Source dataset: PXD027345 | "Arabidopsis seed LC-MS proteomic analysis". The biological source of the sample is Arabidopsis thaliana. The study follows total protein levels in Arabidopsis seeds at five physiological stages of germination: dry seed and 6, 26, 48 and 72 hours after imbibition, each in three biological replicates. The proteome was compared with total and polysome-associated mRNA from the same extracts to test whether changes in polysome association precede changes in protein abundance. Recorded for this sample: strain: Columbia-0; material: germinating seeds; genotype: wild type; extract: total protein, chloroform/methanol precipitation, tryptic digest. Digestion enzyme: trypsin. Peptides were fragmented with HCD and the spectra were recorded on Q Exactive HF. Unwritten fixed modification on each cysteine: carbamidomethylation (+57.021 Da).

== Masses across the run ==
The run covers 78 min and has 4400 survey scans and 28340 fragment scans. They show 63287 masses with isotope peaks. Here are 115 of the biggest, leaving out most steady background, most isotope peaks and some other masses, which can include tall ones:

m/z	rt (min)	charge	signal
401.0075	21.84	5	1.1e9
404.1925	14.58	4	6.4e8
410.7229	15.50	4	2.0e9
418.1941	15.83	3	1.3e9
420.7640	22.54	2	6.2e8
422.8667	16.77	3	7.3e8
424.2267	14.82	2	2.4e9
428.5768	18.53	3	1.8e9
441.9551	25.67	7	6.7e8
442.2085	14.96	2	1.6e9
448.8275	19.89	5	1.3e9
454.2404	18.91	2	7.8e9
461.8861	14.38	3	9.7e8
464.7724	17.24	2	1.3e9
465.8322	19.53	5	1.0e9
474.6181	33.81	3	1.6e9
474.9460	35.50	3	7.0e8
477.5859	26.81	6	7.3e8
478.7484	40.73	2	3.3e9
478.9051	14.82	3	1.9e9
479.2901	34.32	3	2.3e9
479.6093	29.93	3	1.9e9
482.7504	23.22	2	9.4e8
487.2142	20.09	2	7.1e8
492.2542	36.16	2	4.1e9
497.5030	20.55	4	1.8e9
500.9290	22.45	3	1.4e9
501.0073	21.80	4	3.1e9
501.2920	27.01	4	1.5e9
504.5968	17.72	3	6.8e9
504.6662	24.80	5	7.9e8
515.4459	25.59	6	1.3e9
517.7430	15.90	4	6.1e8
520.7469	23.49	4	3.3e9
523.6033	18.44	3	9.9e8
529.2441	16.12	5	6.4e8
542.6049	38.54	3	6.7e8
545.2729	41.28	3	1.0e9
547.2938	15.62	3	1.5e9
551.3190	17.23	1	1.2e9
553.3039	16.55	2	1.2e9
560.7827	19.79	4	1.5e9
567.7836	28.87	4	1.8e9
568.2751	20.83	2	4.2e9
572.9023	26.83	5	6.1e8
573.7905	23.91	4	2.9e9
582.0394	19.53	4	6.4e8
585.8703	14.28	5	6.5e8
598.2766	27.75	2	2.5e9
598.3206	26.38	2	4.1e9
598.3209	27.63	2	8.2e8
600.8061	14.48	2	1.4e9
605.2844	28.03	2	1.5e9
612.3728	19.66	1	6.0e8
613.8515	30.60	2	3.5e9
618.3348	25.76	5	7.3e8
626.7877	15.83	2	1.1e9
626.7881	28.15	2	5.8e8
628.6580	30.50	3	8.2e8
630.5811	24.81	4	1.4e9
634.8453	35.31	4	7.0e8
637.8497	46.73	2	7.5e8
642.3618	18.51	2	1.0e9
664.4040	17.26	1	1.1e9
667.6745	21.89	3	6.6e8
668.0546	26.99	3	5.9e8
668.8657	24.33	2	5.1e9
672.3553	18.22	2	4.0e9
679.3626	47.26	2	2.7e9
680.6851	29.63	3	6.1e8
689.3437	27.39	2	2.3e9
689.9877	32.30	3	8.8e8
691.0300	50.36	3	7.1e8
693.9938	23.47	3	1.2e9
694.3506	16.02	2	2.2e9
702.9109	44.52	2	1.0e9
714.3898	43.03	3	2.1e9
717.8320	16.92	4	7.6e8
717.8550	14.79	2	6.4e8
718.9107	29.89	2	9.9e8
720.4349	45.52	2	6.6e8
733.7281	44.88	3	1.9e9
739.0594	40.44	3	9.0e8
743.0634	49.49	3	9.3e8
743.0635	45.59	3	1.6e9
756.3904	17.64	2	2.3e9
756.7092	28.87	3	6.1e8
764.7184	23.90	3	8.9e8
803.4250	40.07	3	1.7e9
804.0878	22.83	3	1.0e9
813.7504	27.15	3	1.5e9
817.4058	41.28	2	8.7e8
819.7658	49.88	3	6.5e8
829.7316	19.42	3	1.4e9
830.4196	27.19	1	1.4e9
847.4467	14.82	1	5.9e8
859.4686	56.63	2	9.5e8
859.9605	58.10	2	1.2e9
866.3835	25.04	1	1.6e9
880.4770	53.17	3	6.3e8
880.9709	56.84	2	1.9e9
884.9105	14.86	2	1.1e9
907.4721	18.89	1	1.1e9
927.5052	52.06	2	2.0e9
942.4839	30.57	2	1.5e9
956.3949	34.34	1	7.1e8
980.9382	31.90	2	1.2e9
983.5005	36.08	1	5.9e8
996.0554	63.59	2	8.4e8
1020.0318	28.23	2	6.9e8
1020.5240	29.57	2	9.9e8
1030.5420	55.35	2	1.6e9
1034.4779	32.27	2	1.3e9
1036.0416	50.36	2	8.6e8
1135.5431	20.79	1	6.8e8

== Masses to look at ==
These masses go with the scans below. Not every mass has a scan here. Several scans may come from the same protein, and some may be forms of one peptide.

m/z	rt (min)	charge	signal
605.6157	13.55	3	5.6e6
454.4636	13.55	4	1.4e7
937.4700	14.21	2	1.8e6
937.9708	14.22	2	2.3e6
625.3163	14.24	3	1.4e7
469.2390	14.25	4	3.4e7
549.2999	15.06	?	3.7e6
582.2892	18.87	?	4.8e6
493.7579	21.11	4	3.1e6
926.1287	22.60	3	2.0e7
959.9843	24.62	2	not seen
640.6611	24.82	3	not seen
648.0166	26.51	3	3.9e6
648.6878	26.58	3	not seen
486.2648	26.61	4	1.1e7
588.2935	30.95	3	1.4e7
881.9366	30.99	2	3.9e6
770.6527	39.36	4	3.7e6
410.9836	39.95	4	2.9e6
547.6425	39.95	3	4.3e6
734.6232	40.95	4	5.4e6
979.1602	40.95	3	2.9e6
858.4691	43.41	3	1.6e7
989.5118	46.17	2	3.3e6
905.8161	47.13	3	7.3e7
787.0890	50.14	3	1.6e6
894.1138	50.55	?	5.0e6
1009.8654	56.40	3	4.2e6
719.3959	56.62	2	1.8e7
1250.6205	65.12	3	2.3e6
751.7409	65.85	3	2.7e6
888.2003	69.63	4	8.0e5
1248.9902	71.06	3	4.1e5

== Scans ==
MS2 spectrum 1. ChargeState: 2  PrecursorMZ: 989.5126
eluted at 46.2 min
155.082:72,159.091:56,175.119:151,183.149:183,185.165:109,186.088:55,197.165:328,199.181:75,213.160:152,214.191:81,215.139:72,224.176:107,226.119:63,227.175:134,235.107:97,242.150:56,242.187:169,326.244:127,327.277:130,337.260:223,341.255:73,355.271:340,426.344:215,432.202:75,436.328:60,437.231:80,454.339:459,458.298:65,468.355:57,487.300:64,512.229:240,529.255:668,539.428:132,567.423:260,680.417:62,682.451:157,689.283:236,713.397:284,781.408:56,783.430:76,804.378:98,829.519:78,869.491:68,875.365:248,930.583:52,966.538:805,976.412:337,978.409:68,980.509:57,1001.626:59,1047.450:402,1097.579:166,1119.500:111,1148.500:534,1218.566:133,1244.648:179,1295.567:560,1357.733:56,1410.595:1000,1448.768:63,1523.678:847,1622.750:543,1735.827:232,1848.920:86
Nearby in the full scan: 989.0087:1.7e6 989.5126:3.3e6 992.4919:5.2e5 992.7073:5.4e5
Top candidate: KLIVIDFTATWCPPCR as its M+1 isotope - secure
Interpreted peaks: {"y(11)": 1410.60, "y(12)": 1523.68, "y(4)": 529.26, "y(10)": 1295.57, "y(13)": 1622.75, "y(9)": 1148.50, "b(4)": 454.34, "y(8)": 1047.45, "b(3)": 355.27, "y(7)": 976.41, "b(5)": 567.42, "y(6)": 875.37, "y(4)-NH3": 512.23, "y(5)": 689.28, "y(14)": 1735.83, "b(3)-H2O": 337.26, "a(4)": 426.34, "b(2)": 242.19, "b(6)": 682.45, "internal IV": 213.16, "y(1)": 175.12, "internal LI": 227.18, "a(5)": 539.43, "a(3)": 327.28, "internal LIV": 326.24, "internal IV-CO": 185.17, "b(2)-H2O": 224.18, "y(15)": 1848.92, "a(2)": 214.19, "b(7)": 829.52, "internal LI-CO": 199.18, "y(3)": 432.20, "b(12)": 1448.77, "b(4)-H2O": 436.33, "imm(W)": 159.09}

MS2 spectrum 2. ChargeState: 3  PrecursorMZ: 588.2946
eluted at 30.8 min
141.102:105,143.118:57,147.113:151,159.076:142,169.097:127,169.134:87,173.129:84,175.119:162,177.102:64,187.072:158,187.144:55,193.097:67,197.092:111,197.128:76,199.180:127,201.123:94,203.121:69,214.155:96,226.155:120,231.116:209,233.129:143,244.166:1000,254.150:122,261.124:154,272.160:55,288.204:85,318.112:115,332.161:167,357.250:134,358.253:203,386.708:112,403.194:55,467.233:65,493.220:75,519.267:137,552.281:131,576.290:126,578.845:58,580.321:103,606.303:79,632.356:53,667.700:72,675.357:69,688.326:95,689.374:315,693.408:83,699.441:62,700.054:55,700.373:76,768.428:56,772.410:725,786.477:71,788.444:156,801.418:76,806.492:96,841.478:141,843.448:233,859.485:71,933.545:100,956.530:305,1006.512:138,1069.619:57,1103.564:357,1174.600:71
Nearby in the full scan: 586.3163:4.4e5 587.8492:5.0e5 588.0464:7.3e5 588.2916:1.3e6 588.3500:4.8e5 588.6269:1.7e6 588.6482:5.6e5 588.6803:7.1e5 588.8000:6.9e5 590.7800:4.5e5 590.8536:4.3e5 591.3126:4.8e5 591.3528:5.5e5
Top candidate: DAMATVAPYAPVTYHR - secure
Interpreted peaks: {"y(6)": 772.41, "y(9)": 1103.56, "y(7)": 843.45, "internal APY": 332.16, "y(1)": 175.12, "b(2)": 187.07, "a(2)": 159.08, "y(8)": 1006.51, "y(9) 2+": 552.28, "y(4)": 576.29, "internal ATV-H2O": 254.15, "b(3)": 318.11, "y(6) 2+": 386.71, "y(10)": 1174.60, "y(5)": 675.36, "internal ATV": 272.16}

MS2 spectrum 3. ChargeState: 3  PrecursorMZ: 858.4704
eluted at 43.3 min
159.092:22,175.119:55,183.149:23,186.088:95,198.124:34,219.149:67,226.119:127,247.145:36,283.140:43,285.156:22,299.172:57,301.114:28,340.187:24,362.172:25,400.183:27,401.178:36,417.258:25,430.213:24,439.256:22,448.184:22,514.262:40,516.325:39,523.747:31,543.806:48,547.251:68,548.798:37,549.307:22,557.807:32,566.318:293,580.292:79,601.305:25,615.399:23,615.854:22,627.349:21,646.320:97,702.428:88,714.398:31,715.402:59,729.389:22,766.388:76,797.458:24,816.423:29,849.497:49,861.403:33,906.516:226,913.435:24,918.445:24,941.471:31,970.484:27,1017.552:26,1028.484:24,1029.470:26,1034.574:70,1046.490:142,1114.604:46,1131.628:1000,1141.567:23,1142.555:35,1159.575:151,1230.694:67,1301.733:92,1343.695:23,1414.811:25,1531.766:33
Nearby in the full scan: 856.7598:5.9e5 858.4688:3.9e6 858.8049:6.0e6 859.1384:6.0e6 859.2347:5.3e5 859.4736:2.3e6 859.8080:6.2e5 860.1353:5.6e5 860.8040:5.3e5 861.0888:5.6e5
Top candidate: no peptide assigned

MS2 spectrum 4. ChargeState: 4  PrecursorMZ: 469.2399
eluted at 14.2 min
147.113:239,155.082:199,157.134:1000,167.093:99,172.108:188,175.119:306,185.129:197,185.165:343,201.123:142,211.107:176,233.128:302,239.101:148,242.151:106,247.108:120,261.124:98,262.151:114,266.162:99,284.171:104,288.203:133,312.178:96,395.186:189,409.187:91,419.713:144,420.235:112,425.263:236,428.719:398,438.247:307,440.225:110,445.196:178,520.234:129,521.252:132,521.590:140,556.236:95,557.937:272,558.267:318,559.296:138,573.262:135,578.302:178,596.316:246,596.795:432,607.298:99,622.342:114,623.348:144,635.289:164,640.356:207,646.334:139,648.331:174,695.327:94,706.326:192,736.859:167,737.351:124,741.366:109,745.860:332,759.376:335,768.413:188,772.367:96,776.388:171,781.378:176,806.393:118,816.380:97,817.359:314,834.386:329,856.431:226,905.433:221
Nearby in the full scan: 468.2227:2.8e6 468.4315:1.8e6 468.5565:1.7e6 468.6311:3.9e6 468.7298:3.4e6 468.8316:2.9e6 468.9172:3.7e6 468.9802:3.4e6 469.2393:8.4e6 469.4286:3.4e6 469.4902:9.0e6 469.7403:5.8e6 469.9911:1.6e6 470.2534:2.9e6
Top candidate: ALQAPDREHPYGTPGHK - secure
Interpreted peaks: {"a(2)": 157.13, "y(8) 2+": 428.72, "y(7)": 759.38, "y(13) 2+": 745.86, "y(4)": 438.25, "y(6)": 596.32, "y(1)": 147.11, "y(8)": 856.43, "b(2)": 185.13, "y(14) 2+": 781.38, "y(13)-H2O 2+": 736.86, "internal PDREH": 635.29, "y(8)-H2O 2+": 419.71, "y(14) 3+ iso1": 521.59, "y(14) 3+": 521.25, "y(13)-NH3 2+": 737.35, "y(4)-H2O": 420.24, "internal APDR": 440.23, "y(7)-H2O": 741.37, "y(2)": 284.17, "y(2)-H2O": 266.16, "y(14)-H2O 2+": 772.37}

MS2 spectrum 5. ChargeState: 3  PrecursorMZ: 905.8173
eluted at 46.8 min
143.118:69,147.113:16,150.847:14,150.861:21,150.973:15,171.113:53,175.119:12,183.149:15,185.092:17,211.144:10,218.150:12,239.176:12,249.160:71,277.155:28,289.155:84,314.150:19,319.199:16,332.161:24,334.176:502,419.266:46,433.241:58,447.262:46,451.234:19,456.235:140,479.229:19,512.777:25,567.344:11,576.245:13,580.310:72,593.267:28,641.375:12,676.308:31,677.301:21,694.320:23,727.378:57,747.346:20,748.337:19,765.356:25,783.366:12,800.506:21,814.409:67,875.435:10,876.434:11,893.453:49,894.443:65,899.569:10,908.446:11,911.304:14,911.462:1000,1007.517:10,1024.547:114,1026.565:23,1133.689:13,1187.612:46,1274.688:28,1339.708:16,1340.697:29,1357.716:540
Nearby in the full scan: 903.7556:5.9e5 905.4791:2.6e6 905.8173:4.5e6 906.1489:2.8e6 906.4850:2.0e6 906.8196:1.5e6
Top candidate: RVQFNIISGTSMSCPHVSGLAALLR as its M+1 isotope - uncertain
Interpreted peaks: {"precursor 2+": 1357.72, "y(20)-H2O 2+": 1026.57, "y(8)": 800.51, "y(11)": 1133.69, "y(1)": 175.12, "b(16) 2+": 908.45, "y(11) 2+": 567.34, "y(9)": 899.57}

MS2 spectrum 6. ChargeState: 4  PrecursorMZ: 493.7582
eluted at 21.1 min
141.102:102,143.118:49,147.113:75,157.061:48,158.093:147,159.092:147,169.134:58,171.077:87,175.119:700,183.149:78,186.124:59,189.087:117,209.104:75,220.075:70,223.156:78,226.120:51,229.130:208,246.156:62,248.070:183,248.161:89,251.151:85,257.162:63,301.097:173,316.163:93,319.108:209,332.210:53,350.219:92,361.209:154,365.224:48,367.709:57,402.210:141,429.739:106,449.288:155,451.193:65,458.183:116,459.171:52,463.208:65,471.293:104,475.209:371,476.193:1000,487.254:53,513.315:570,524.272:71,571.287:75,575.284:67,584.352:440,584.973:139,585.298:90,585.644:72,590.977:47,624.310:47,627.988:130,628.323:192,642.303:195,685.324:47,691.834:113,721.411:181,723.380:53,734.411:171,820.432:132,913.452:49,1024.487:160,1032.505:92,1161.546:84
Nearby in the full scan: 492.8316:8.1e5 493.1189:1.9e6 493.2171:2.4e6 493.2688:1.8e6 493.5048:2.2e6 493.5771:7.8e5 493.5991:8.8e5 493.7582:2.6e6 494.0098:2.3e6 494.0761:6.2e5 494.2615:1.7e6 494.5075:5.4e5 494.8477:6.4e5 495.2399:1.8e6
Top candidate: HIVVVGSMGGTNPDHPLNK - probable
Interpreted peaks: {"b(4)": 449.29, "y(7)-NH3 2+": 402.21, "y(7)": 820.43, "y(4)": 471.29, "b(3)": 350.22, "b(2)": 251.15, "a(2)": 223.16, "y(1)": 147.11, "b(17) 3+": 571.29, "y(11) 2+": 575.28, "y(6)": 723.38, "b(3)-H2O": 332.21, "b(18) 2+": 913.45}

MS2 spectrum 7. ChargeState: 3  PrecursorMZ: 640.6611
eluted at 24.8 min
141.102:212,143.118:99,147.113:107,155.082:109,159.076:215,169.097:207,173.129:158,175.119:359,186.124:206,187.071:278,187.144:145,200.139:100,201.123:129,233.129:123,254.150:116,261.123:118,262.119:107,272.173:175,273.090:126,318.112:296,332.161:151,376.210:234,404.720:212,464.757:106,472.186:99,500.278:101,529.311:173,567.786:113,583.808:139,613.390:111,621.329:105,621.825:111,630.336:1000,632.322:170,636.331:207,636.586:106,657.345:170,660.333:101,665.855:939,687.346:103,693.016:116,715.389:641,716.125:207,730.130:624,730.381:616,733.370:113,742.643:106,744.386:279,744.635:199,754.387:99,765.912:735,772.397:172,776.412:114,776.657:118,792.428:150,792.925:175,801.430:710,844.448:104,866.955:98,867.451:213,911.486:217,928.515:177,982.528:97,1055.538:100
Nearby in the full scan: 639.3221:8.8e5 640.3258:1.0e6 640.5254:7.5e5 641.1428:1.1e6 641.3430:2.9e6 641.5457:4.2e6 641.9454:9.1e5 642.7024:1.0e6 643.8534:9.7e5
Top candidate: DAMATVAPYAPVTYHRR as its M+1 isotope - secure
Interpreted peaks: {"y(10) 2+": 630.34, "y(11) 2+": 665.86, "y(13) 2+": 765.91, "y(14) 2+": 801.43, "y(12) 2+": 715.39, "y(1)": 175.12, "b(3)": 318.11, "b(2)": 187.07, "y(7)-NH3": 911.49, "a(2)": 159.08, "y(15) 2+ iso1": 867.45, "internal AP-CO": 141.10, "internal AP": 169.10, "y(7)": 928.52, "y(14)-NH3 2+": 792.93, "y(11)-NH3 2+": 657.35, "internal TV-CO": 173.13, "internal APY": 332.16, "y(14)-H2O 2+": 792.43, "internal TV": 201.12, "internal PY-CO": 233.13, "internal PY": 261.12, "y(10)-NH3 2+": 621.83, "y(7) 2+": 464.76, "y(10)-H2O 2+": 621.33, "y(8) 2+": 500.28, "b(5)-H2O": 472.19, "y(15) 2+": 866.96, "y(8)-NH3": 982.53}

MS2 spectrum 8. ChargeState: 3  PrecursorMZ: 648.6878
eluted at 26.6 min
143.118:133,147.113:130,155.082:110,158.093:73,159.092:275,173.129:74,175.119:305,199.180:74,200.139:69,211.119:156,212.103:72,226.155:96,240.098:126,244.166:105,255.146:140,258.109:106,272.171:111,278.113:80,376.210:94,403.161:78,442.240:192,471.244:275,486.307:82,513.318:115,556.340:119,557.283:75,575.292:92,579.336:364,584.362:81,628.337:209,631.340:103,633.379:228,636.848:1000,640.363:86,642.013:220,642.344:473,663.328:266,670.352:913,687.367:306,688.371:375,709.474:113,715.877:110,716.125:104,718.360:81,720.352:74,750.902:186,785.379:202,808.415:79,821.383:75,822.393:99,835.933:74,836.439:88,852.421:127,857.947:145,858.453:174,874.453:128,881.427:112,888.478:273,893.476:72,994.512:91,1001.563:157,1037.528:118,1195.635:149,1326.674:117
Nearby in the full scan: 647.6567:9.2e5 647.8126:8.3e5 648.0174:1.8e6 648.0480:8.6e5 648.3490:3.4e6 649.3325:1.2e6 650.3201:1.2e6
Top candidate: ARVDLDDRLPKPYMPR as its M+2 isotope - secure
Interpreted peaks: {"y(10) 2+": 636.85, "b(6)": 670.35, "precursor-NH3 3+": 642.34, "y(9) 2+": 579.34, "y(1)": 175.12, "b(8) 2+": 471.24, "y(7)": 888.48, "y(5)": 663.33, "precursor-H2O 3+": 642.01, "y(10)-NH3 2+": 628.34, "b(7)": 785.38, "b(4)": 442.24, "y(12) 2+": 750.90, "y(14) 2+ iso1": 858.45, "y(8)": 1001.56, "b(2)-NH3": 211.12, "y(14) 2+": 857.95, "y(2)-NH3": 255.15, "b(9)-NH3": 1037.53, "y(2)": 272.17, "internal PK": 226.16, "b(14) 2+ iso1": 836.44, "b(11) 2+": 640.36, "y(13) 2+": 808.42, "b(14) 2+": 835.93, "y(1)-NH3": 158.09}

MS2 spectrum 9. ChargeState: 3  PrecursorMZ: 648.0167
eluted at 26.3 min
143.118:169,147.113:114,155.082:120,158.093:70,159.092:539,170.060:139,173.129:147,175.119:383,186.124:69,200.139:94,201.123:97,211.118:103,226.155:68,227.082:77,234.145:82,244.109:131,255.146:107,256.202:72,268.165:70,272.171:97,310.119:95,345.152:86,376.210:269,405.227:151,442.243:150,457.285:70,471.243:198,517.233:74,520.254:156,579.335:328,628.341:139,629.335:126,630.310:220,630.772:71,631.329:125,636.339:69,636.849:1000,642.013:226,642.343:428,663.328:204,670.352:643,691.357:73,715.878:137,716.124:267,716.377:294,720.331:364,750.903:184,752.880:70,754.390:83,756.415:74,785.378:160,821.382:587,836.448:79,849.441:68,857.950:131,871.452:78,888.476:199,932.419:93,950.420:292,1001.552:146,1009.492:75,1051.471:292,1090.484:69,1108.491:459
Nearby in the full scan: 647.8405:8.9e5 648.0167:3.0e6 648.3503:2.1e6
Top candidate: ARVDLDDRLPKPYMPR - secure
Interpreted peaks: {"y(10) 2+": 636.85, "b(6)": 670.35, "precursor-NH3 3+": 642.34, "y(1)": 175.12, "y(9) 2+": 579.34, "precursor-H2O 3+": 642.01, "y(5)": 663.33, "y(7)": 888.48, "b(8) 2+": 471.24, "y(12) 2+": 750.90, "b(7)": 785.38, "b(4)": 442.24, "y(8)": 1001.55, "y(14) 2+": 857.95, "y(2)-NH3": 255.15, "b(2)-NH3": 211.12, "y(2)": 272.17, "y(7)-NH3": 871.45, "y(1)-NH3": 158.09, "y(14)-NH3 2+": 849.44, "internal PK": 226.16}

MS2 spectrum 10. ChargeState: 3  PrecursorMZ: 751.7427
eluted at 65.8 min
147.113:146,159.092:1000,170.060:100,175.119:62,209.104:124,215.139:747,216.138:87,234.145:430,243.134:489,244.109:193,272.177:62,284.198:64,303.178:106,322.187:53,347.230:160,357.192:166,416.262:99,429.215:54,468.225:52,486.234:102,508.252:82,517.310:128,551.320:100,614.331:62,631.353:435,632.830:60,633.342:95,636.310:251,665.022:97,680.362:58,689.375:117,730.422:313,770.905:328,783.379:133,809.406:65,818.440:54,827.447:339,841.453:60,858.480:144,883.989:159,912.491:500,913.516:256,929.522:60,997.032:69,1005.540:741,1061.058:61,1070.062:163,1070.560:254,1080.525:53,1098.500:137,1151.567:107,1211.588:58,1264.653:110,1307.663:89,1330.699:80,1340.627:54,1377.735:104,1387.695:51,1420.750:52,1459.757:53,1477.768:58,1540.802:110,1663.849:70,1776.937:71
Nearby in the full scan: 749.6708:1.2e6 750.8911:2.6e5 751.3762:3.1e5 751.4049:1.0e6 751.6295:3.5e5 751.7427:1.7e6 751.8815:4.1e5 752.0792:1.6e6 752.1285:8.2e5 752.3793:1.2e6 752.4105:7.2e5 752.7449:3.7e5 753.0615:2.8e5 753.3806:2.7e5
Top candidate: IEWGLLYLLARDEEGFLSK as its M+1 isotope - secure
Interpreted peaks: {"imm(W)": 159.09, "a(2)": 215.14, "y(17) 2+": 1005.54, "y(16) 2+": 912.49, "b(2)": 243.13, "y(2)": 234.15, "y(14) 2+": 827.45, "y(13) 2+": 770.91, "y(18) 2+ iso1": 1070.56, "internal WG": 244.11, "internal WGL": 357.19, "y(18) 2+": 1070.06, "y(3)": 347.23, "y(15) 2+": 883.99, "y(1)": 147.11, "y(12) 2+": 689.38, "y(13)": 1540.80, "y(11)": 1264.65, "y(10)": 1151.57, "y(12)": 1377.74, "b(4)": 486.23, "y(5)": 551.32, "y(17)-NH3 2+": 997.03, "y(7)": 809.41, "internal GLL": 284.20, "y(18)-H2O 2+": 1061.06, "y(11) 2+": 632.83, "y(6)": 680.36, "y(14)-H2O 2+": 818.44, "b(3)": 429.22, "y(9)": 1080.53, "b(4)-H2O": 468.23}

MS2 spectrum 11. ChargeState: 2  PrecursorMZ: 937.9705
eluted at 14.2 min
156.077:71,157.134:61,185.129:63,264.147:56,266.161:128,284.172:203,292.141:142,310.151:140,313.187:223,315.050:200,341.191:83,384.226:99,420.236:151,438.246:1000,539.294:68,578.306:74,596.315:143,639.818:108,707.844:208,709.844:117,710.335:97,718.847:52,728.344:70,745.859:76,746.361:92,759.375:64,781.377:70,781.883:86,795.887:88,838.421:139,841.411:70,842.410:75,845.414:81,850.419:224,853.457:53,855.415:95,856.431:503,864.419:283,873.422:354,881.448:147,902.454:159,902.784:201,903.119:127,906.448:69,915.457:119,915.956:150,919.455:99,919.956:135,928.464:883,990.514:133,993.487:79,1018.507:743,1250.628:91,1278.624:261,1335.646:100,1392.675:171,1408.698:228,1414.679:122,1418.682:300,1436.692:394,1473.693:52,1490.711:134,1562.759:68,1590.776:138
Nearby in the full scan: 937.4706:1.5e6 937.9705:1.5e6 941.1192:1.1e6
Top candidate: ALQAPDREHPYGTPGHK as its M+1 isotope - secure
Interpreted peaks: {"y(4)": 438.25, "precursor-H2O 2+": 928.46, "b(9)": 1018.51, "y(8)": 856.43, "b(13)": 1436.69, "b(13)-H2O": 1418.68, "b(16) 2+": 864.42, "b(11)": 1278.62, "a(13)": 1408.70, "b(3)": 313.19, "y(2)": 284.17, "y(4)-H2O": 420.24, "b(8)": 881.45, "internal PGH": 292.14, "y(8)-H2O": 838.42, "b(15)": 1590.78, "y(13)": 1490.71, "a(9)": 990.51, "y(2)-H2O": 266.16, "b(13)-H2O 2+": 709.84, "b(11) 2+": 639.82, "b(12)": 1335.65, "b(4)": 384.23, "b(13)-NH3 2+": 710.34, "b(16)-H2O 2+": 855.42, "y(13) 2+ iso1": 746.36, "a(11)": 1250.63, "b(15) 2+": 795.89, "y(14) 2+ iso1": 781.88, "y(3)": 341.19, "y(15) 2+": 845.41, "y(9)": 993.49, "y(13) 2+": 745.86, "y(6)-H2O": 578.31, "y(14) 2+": 781.38, "y(5)": 539.29, "y(7)": 759.38, "b(2)": 185.13, "a(2)": 157.13, "a(8)": 853.46, "b(13) 2+": 718.85, "y(13)-NH3": 1473.69}

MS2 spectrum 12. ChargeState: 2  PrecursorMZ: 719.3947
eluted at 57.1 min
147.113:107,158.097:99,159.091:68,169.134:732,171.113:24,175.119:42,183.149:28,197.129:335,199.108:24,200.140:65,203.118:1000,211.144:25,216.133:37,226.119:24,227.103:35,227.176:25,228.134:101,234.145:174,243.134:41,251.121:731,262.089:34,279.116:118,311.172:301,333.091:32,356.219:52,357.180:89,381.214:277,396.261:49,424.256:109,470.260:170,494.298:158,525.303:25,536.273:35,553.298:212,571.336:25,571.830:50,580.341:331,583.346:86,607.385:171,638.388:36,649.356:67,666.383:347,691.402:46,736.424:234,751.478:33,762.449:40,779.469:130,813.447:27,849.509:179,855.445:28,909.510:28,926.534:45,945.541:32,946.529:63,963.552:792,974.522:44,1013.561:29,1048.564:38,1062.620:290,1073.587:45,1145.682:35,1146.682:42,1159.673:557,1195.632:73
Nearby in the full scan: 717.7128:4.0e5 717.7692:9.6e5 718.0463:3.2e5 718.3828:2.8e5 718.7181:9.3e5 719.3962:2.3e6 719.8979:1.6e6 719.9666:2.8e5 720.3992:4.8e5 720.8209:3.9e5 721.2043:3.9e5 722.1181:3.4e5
Top candidate: FMPVNLELIFSK - secure
Interpreted peaks: {"y(8)": 963.55, "internal PV-CO": 169.13, "a(2)": 251.12, "y(10)": 1159.67, "internal PVNLEL": 666.38, "internal PV": 197.13, "y(10) 2+": 580.34, "internal PVN": 311.17, "y(9)": 1062.62, "y(3)": 381.21, "y(6)": 736.42, "internal PVNLE": 553.30, "y(7)": 849.51, "y(2)": 234.15, "y(5)": 607.39, "internal NLEL": 470.26, "y(4)": 494.30, "b(2)": 279.12, "internal PVNL": 424.26, "y(1)": 147.11, "internal NL": 228.13, "internal NLE": 357.18, "internal NL-CO": 200.14, "y(8)-NH3": 946.53, "internal LEL": 356.22, "y(10)-NH3 2+": 571.83, "internal LE": 243.13, "y(2)-H2O": 216.13, "y(8)-H2O": 945.54, "y(10)-H2O 2+": 571.34, "internal LI": 227.18}

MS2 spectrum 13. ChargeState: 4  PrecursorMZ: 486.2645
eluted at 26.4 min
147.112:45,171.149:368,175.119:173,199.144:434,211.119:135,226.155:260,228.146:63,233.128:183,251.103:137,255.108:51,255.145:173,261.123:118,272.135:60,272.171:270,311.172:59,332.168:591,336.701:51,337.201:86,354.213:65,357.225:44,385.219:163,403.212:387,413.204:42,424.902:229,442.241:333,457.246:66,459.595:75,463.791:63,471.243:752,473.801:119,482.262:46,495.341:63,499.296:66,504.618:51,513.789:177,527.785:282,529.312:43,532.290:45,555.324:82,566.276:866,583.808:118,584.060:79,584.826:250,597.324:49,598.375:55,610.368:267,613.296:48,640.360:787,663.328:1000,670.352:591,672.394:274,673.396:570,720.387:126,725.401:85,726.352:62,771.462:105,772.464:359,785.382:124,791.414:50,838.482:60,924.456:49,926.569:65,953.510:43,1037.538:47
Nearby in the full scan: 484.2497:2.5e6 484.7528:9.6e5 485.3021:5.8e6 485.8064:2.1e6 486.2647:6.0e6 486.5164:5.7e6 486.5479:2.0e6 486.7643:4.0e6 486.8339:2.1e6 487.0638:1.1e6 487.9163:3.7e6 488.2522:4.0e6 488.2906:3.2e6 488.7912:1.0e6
Same neutral mass as scan 9, at another charge and at about the same time. Shared peaks include scan 9's b(4), b(6), b(7), b(8) 2+, y(1), y(2) and y(5).
Top candidate: ARVDLDDRLPKPYMPR - secure
Interpreted peaks: {"y(5)": 663.33, "y(4)": 566.28, "b(11) 2+": 640.36, "b(8) 2+": 471.24, "y(5) 2+": 332.17, "b(6)": 670.35, "y(3)": 403.21, "b(4)": 442.24, "b(9) 2+": 527.79, "y(2)": 272.17, "internal PK": 226.16, "y(10) 3+": 424.90, "internal PY-CO": 233.13, "y(1)": 175.12, "y(2)-NH3": 255.15, "internal DRL": 385.22, "b(2)-NH3": 211.12, "b(7)": 785.38, "internal PY": 261.12, "b(5)": 555.32, "b(12) 3+": 459.60, "b(2)": 228.15, "internal RLPK": 495.34, "internal DR": 272.14, "b(8)-NH3": 924.46, "b(9)-NH3": 1037.54}

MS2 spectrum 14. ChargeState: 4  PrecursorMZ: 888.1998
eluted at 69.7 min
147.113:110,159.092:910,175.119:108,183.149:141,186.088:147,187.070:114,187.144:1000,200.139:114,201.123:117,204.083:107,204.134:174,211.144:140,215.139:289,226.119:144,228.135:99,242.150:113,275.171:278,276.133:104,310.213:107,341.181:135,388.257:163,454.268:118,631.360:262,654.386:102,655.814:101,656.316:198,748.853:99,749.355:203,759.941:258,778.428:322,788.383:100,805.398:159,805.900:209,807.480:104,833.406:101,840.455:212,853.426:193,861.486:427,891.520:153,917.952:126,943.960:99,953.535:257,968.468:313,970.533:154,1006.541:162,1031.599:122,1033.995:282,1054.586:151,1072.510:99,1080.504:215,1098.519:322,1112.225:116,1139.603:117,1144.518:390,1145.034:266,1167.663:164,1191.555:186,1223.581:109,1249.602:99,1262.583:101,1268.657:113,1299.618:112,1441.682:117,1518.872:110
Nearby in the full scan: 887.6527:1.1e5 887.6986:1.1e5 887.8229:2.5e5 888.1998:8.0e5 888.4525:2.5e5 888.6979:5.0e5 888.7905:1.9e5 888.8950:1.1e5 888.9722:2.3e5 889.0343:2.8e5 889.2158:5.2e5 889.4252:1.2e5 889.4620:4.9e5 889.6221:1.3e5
Top candidate: TLPDKLSLGELWEMTEGNRDAWDIFGWIAGK as its M+1 isotope - secure
Interpreted peaks: {"a(2)": 187.14, "imm(W)": 159.09, "y(19) 2+": 1098.52, "y(7)": 778.43, "y(17) 2+": 968.47, "b(2)": 215.14, "y(18) 2+": 1034.00, "y(3)": 275.17, "y(6)": 631.36, "y(15) 2+": 853.43, "y(20) 2+": 1191.56, "y(2)": 204.13, "b(11)": 1167.66, "y(4)": 388.26, "y(9)": 1006.54, "y(8)": 891.52, "b(10)": 1054.59, "internal LP-CO": 183.15, "internal LP": 211.14, "internal PDK": 341.18, "y(16) 2+": 917.95, "b(9)-H2O 2+": 454.27, "internal LS": 201.12, "y(29) 3+": 1112.23, "internal GE": 187.07, "internal IAG": 242.15, "y(1)": 147.11, "internal PDKLSL": 654.39}

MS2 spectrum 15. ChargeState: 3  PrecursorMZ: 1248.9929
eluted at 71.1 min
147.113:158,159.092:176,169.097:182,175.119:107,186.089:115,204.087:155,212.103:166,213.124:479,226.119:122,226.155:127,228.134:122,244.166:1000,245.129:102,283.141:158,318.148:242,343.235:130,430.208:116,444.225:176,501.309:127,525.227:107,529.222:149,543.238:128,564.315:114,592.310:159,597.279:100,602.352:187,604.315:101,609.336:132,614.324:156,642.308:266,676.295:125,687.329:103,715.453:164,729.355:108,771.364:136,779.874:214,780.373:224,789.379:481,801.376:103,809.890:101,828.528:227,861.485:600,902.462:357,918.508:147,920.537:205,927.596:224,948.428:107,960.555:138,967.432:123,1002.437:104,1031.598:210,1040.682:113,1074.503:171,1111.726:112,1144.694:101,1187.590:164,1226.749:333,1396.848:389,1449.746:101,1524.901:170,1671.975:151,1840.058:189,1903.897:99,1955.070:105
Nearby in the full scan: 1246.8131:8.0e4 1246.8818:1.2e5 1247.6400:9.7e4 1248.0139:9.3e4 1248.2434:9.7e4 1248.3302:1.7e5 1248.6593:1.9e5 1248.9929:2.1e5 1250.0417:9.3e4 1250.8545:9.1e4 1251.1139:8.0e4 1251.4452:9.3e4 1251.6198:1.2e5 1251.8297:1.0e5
Top candidate: IGGEADVFIGDITDADSINPAFQGIDALVILTSAVPK as its M+2 isotope - probable
Interpreted peaks: {"y(2)": 244.17, "b(8)": 789.38, "y(14)": 1396.85, "b(9)": 902.46, "y(12)": 1226.75, "b(7)": 642.31, "y(8)": 828.53, "y(9)": 927.60, "y(18) 2+": 920.54, "y(18)": 1840.06, "y(6)": 602.35, "internal PA": 169.10, "internal PAFQ": 444.23, "b(11)": 1074.50, "y(15)": 1524.90, "internal NP": 212.10, "b(12)": 1187.59, "internal NPA": 283.14, "y(1)": 147.11, "y(16)": 1671.98, "b(8)-H2O": 771.36, "y(3)": 343.24, "b(6)": 543.24, "y(5)": 501.31, "y(2)-H2O": 226.16, "b(3)": 228.13, "internal NPAF": 430.21, "internal QG": 186.09, "y(10)": 1040.68, "y(11)": 1111.73, "b(6)-H2O": 525.23, "b(19)": 1903.90}

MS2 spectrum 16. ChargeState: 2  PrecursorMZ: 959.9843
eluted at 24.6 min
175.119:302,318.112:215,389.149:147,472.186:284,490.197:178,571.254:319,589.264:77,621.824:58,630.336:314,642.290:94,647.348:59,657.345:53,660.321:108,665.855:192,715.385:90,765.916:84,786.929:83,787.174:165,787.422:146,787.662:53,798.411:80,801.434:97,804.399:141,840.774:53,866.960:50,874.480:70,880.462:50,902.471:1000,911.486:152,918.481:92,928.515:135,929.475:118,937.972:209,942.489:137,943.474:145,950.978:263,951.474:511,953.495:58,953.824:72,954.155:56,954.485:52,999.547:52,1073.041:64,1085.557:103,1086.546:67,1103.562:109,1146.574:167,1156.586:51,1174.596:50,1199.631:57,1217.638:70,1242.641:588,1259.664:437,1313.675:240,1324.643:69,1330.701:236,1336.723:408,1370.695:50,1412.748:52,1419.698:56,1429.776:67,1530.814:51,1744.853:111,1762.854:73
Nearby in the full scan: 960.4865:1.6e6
Against scan 2, this peptide measures about 156.09 Da heavier. Recurring here: that scan's b(3) and y(1). Shifted by that mass, divided by the ion's charge: scan 2's y(6) to 928.52 (y(7) here), y(7) to 999.55 (y(8) here), y(9) to 1259.66 (y(10) here), y(9) 2+ to 630.34 (y(10) 2+ here), y(10) to 1330.70 (y(11) here).
Top candidate: DAMATVAPYAPVTYHRR - secure
Interpreted peaks: {"y(16) 2+": 902.47, "y(10)-NH3": 1242.64, "precursor-NH3 2+": 951.47, "y(10)": 1259.66, "b(6)-H2O": 571.25, "y(10) 2+": 630.34, "y(1)": 175.12, "b(5)-H2O": 472.19, "precursor-H2O 2+": 950.98, "y(11)-NH3": 1313.68, "y(11)": 1330.70, "b(3)": 318.11, "y(11) 2+": 665.86, "b(5)": 490.20, "y(7)-NH3": 911.49, "b(4)": 389.15, "y(7)": 928.52, "b(16)": 1744.85, "y(14) 2+": 801.43, "b(7)-H2O": 642.29, "y(12) 2+": 715.39, "y(13) 2+": 765.92, "b(6)": 589.26, "y(12)": 1429.78, "y(10)-NH3 2+": 621.82, "y(11)-NH3 2+": 657.35, "y(8)": 999.55, "y(12)-NH3": 1412.75, "y(13)": 1530.81, "y(15) 2+": 866.96}

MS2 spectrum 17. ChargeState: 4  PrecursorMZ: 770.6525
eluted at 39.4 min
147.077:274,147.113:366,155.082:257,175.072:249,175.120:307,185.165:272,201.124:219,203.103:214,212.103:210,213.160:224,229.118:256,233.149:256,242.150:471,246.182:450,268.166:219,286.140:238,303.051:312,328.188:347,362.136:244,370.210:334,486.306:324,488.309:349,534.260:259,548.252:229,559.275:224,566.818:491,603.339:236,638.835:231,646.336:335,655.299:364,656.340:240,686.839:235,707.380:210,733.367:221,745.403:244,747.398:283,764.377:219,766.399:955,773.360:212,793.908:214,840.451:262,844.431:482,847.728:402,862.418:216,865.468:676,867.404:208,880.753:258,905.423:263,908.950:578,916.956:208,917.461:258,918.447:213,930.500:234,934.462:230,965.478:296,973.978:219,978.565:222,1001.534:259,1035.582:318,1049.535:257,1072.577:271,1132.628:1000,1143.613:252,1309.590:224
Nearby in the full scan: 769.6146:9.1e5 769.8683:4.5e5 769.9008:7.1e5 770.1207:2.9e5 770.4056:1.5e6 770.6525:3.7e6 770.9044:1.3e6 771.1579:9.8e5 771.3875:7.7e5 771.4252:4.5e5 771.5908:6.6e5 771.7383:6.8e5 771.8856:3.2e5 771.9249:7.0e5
Top candidate: SSNSFIHGAGHVDPNKALNPGLVYDIEVK as its M+1 isotope - secure
Interpreted peaks: {"y(10)": 1132.63, "y(6)": 766.40, "y(7)": 865.47, "y(10) 2+": 566.82, "y(2)": 246.18, "y(1)": 147.11, "b(13) 2+": 655.30, "y(4)": 488.31, "y(9)": 1035.58, "a(2)": 147.08, "b(18) 2+ iso1": 917.46, "b(2)": 175.07, "y(5)": 603.34, "b(11) 2+": 548.25, "b(13)": 1309.59, "b(19) 2+": 973.98, "internal PGL": 268.17, "b(7)": 773.36, "y(13)-NH3 2+": 707.38, "b(18) 2+": 916.96}

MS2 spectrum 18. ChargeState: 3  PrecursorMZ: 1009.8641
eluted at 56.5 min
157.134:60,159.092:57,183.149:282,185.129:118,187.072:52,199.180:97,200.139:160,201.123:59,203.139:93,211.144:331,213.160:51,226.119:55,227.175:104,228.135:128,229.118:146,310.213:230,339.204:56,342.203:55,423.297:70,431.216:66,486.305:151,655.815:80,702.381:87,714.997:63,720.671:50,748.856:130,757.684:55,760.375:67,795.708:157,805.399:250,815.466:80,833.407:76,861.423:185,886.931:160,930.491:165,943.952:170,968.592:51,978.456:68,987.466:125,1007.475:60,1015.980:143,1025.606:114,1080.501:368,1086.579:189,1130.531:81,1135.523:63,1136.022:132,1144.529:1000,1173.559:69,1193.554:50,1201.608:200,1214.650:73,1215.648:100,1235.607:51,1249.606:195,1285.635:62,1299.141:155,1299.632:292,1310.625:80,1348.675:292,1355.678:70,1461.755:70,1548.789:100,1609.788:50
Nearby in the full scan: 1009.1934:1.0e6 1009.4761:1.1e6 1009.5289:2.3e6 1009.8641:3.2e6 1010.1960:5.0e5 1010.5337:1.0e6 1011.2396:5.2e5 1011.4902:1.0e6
Top candidate: ALSSQHQVRVEIESLFDGVDLSEPLTR as its M+2 isotope - probable
Interpreted peaks: {"y(12)": 1348.68, "y(11)": 1201.61, "y(10)": 1086.58, "y(8)": 930.49, "y(4)": 486.31, "b(2)": 185.13, "y(14)": 1548.79, "y(6)": 702.38, "y(7)": 815.47, "y(13)": 1461.76, "a(2)": 157.13}

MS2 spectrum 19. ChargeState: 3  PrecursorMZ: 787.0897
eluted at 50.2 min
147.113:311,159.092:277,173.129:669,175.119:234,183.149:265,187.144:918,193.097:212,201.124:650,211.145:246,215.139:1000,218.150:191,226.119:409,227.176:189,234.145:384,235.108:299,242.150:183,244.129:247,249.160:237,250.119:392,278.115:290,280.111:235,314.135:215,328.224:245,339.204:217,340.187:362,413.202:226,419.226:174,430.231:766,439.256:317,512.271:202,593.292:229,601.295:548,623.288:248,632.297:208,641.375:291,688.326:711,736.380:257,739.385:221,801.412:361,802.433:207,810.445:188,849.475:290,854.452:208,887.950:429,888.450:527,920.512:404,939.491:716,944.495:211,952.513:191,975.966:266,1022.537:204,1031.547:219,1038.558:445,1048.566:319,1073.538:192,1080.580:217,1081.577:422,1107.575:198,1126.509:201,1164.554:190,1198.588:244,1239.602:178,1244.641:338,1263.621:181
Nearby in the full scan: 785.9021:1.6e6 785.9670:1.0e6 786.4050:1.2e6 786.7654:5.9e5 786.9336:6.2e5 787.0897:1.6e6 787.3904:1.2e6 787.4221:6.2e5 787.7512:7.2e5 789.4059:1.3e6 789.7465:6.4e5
Top candidate: TVPRADVAEVCIQALLFEEAK - probable
Interpreted peaks: {"b(9)": 939.49, "a(2)": 173.13, "b(2)": 201.12, "b(10)": 1038.56, "y(8)": 920.51, "y(9)": 1048.57, "y(1)": 147.11, "y(7)": 849.48, "y(6)": 736.38, "b(11)": 1198.59, "y(18) 2+": 1031.55, "y(18)-H2O 2+": 1022.54, "y(2)": 218.15, "b(8)": 810.45}

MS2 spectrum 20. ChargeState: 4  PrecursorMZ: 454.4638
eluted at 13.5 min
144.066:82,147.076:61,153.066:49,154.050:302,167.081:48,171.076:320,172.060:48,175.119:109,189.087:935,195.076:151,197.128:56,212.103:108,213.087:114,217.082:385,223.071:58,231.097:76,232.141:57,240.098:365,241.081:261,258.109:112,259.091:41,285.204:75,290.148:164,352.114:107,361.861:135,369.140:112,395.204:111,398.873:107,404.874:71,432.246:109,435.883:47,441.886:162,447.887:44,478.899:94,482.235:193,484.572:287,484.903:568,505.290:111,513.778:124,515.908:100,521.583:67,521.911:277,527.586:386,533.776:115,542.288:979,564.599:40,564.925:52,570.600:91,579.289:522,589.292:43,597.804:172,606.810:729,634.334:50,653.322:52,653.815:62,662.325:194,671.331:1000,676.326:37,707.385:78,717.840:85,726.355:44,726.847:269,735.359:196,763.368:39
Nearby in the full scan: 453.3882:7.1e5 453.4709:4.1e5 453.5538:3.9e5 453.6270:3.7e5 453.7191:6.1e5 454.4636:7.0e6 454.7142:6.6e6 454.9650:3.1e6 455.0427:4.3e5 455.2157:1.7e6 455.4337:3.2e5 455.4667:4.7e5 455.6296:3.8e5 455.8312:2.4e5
Top candidate: SEEQEEGYRKPSYGR - secure
Interpreted peaks: {"y(11) 2+": 671.33, "y(9) 2+": 542.29, "a(2)": 189.09, "y(10) 2+": 606.81, "y(5)": 579.29, "b(2)": 217.08, "internal EQ-H2O": 240.10, "y(12)-NH3 2+": 726.85, "internal EE-H2O": 241.08, "y(12) 2+": 735.36, "y(11)-H2O 2+": 662.33, "y(4)": 482.24, "y(10)-H2O 2+": 597.80, "y(5) 2+": 290.15, "y(9) 3+": 361.86, "y(8) 2+": 513.78, "y(9)-NH3 2+": 533.78, "internal EQ": 258.11, "internal GYRK": 505.29, "y(3)": 395.20, "y(7) 2+": 432.25, "y(1)": 175.12, "y(6)": 707.39, "internal EE-CO": 231.10, "internal RK": 285.20, "y(10) 3+": 404.87, "y(2)": 232.14, "y(12)-H2O 2+": 726.36, "y(11) 3+": 447.89, "internal EE": 259.09}

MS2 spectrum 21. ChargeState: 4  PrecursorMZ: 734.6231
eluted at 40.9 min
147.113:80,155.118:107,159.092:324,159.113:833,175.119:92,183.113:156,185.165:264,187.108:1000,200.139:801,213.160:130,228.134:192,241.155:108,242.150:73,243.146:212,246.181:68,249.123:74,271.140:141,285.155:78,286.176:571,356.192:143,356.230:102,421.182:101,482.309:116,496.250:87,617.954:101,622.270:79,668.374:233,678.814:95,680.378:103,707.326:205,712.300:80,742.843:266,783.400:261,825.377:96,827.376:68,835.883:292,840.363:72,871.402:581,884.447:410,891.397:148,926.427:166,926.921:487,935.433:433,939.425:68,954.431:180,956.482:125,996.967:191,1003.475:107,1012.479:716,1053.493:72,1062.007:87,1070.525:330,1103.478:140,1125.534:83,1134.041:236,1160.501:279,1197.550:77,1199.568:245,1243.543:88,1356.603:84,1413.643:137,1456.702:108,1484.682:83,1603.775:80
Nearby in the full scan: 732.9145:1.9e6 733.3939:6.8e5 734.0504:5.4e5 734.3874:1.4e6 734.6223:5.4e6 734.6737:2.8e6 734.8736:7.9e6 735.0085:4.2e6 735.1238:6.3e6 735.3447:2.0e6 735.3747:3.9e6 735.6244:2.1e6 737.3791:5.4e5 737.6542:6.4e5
Top candidate: SVVLGGGVGSVPGHEFGSIEWTDGEHVVK - secure
Interpreted peaks: {"b(2)": 187.11, "a(2)": 159.11, "y(18) 2+": 1012.48, "b(3)": 286.18, "y(16)-NH3 2+": 926.92, "y(16) 2+": 935.43, "y(8)": 884.45, "y(9)": 1070.53, "imm(W)": 159.09, "internal VL-CO": 185.17, "y(7)": 783.40, "y(10)": 1199.57, "y(21) 2+": 1134.04, "y(6)": 668.37, "internal LGG": 228.13, "internal GGGV": 271.14, "internal VL": 213.16, "y(4)": 482.31, "y(13)": 1456.70, "y(18)-H2O 2+": 1003.48, "internal PGHE": 421.18, "y(19) 2+": 1062.01, "b(23)-H2O 2+": 1125.53, "y(14)": 1603.78, "y(1)": 147.11, "internal LGGG": 285.16, "y(9)-NH3": 1053.49, "y(2)": 246.18}

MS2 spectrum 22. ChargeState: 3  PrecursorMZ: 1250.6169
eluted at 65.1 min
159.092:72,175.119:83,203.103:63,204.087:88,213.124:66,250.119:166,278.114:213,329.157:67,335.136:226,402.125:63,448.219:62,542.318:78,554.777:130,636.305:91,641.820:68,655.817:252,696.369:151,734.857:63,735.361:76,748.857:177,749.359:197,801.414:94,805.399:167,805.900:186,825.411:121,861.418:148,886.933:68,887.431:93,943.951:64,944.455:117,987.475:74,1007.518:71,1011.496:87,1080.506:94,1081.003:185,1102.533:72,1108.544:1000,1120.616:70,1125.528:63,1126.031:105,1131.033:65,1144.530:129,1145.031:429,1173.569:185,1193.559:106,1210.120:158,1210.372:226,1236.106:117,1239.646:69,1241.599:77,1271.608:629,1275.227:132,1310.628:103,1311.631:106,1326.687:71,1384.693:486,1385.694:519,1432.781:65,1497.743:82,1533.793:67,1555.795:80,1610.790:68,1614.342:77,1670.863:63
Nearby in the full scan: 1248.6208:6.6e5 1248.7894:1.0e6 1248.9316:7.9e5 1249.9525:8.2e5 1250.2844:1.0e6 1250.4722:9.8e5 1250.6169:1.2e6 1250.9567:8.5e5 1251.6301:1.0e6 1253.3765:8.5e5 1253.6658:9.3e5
Top candidate: NYGLSVLQQHVSFFDIDDNGIIYPWETYSGLR as its M+3 isotope - favoured; NYGLSVLQQHVSFFDIDDN(+0.98)GIIYPWETYSGLR as its M+2 isotope - outside chance
A deamidated peptide is hard to tell from a heavier isotope of the unmodified one.
Interpreted peaks (first sequence): {"y(9)": 1108.54, "y(10)": 1271.61, "y(11) iso1": 1385.69, "y(11)": 1384.69, "b(3)": 335.14, "b(2)": 278.11, "a(2)": 250.12, "y(6)": 696.37, "y(9) 2+": 554.78, "y(7)": 825.41, "b(23)-NH3 2+": 1311.63, "b(20) 2+ iso1": 1126.03, "y(10) 2+": 636.31, "y(8)": 1011.50, "y(1)": 175.12, "imm(W)": 159.09, "b(12)": 1326.69, "b(11)": 1239.65, "internal DDNG": 402.13, "b(20) 2+": 1125.53, "b(4)": 448.22}

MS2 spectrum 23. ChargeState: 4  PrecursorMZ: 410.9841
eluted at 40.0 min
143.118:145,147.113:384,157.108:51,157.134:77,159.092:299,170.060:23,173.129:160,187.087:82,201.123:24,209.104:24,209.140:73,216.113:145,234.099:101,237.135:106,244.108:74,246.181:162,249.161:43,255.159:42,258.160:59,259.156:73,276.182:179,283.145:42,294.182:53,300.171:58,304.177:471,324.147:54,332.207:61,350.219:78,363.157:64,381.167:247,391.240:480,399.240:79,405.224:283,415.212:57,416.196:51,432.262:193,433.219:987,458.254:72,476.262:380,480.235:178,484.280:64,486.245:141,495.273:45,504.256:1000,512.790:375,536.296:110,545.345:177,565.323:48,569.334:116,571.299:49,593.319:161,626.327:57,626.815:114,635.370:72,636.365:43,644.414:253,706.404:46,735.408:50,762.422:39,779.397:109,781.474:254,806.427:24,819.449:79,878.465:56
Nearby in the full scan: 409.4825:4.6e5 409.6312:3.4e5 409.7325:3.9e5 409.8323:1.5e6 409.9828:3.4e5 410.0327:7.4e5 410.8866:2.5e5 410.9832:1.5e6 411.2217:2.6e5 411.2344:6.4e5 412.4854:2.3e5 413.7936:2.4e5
Top candidate: RFEALGWHVIWVK - secure
Interpreted peaks: {"b(4)": 504.26, "b(3)": 433.22, "y(6) 2+": 391.24, "b(2)": 304.18, "y(1)": 147.11, "a(4)": 476.26, "y(8) 2+": 512.79, "imm(W)": 159.09, "a(3)": 405.22, "y(6)": 781.47, "y(5)": 644.41, "internal GWH": 381.17, "y(3)": 432.26, "a(2)": 276.18, "internal GWHV": 480.24, "y(4)": 545.35, "y(2)": 246.18, "internal GW-CO": 216.11, "b(4)-H2O": 486.25, "y(9) 2+": 569.33, "internal WHVI": 536.30, "internal HV": 237.14, "internal VIW": 399.24, "internal HVI": 350.22, "internal GW": 244.11, "internal HV-CO": 209.14, "y(7) 2+": 484.28, "b(5)-H2O 2+": 300.17, "b(3)-H2O": 415.21, "internal WH": 324.15, "b(3)-NH3": 416.20}

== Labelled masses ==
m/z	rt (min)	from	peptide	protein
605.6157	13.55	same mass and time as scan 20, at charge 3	SEEQEEGYRKPSYGR	At5g39570
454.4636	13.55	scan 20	SEEQEEGYRKPSYGR	At5g39570
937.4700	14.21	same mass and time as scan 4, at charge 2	ALQAPDREHPYGTPGHK	PXG1
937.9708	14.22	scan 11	ALQAPDREHPYGTPGHK as its M+1 isotope	PXG1
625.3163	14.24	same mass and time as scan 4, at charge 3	ALQAPDREHPYGTPGHK	PXG1
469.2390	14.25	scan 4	ALQAPDREHPYGTPGHK	PXG1
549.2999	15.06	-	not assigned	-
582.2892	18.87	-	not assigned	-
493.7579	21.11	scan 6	HIVVVGSMGGTNPDHPLNK	At5g02240
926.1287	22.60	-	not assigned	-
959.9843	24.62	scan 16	DAMATVAPYAPVTYHRR	PXG1
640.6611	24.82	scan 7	DAMATVAPYAPVTYHRR as its M+1 isotope	PXG1
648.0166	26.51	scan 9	ARVDLDDRLPKPYMPR	PXG1
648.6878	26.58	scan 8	ARVDLDDRLPKPYMPR as its M+2 isotope	PXG1
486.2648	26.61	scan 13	ARVDLDDRLPKPYMPR	PXG1
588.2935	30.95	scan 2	DAMATVAPYAPVTYHR	PXG1
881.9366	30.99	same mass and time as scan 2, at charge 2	DAMATVAPYAPVTYHR	PXG1
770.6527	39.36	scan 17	SSNSFIHGAGHVDPNKALNPGLVYDIEVK as its M+1 isotope	SBT1.4
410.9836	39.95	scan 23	RFEALGWHVIWVK	TKL-1 (or a close relative)
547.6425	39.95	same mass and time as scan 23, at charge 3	RFEALGWHVIWVK	TKL-1 (or a close relative)
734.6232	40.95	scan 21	SVVLGGGVGSVPGHEFGSIEWTDGEHVVK	SBT1.4
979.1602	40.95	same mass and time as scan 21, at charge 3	SVVLGGGVGSVPGHEFGSIEWTDGEHVVK	SBT1.4
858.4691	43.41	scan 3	not assigned	-
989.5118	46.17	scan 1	KLIVIDFTATWCPPCR as its M+1 isotope	TRX3
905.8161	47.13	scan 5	RVQFNIISGTSMSCPHVSGLAALLR as its M+1 isotope (uncertain)	SBT1.4, if the peptide is right
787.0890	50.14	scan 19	TVPRADVAEVCIQALLFEEAK	At5g02240
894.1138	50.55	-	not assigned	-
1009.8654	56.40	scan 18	ALSSQHQVRVEIESLFDGVDLSEPLTR as its M+2 isotope	BIP2
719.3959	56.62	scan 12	FMPVNLELIFSK	PXG1
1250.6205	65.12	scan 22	NYGLSVLQQHVSFFDIDDNGIIYPWETYSGLR as its M+3 isotope (uncertain)	PXG1
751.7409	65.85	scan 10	IEWGLLYLLARDEEGFLSK as its M+1 isotope	PXG1
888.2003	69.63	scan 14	TLPDKLSLGELWEMTEGNRDAWDIFGWIAGK as its M+1 isotope	PXG1
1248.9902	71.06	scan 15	IGGEADVFIGDITDADSINPAFQGIDALVILTSAVPK as its M+2 isotope	At5g02240

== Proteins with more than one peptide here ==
- Scans 2, 4, 7, 8, 9, 10, 11, 12, 13, 14, 16 and 22: 8 peptides of Peroxygenase 1 (PXG1, O81270). These scans cover residues 11-92, 151-162 and 166-215 of its 245 residues.
- Scans 6, 15 and 19: 3 peptides of Uncharacterized protein At5g02240 (At5g02240, Q94EG6). These scans cover residues 46-82, 127-145 and 202-222 of its 253 residues.
- Scans 17 and 21: 2 peptides of Subtilisin-like protease SBT1.4 (SBT1.4, Q9LVJ1). These scans cover residues 597-625 and 734-762 of its 777 residues. Scan 5 may belong here too.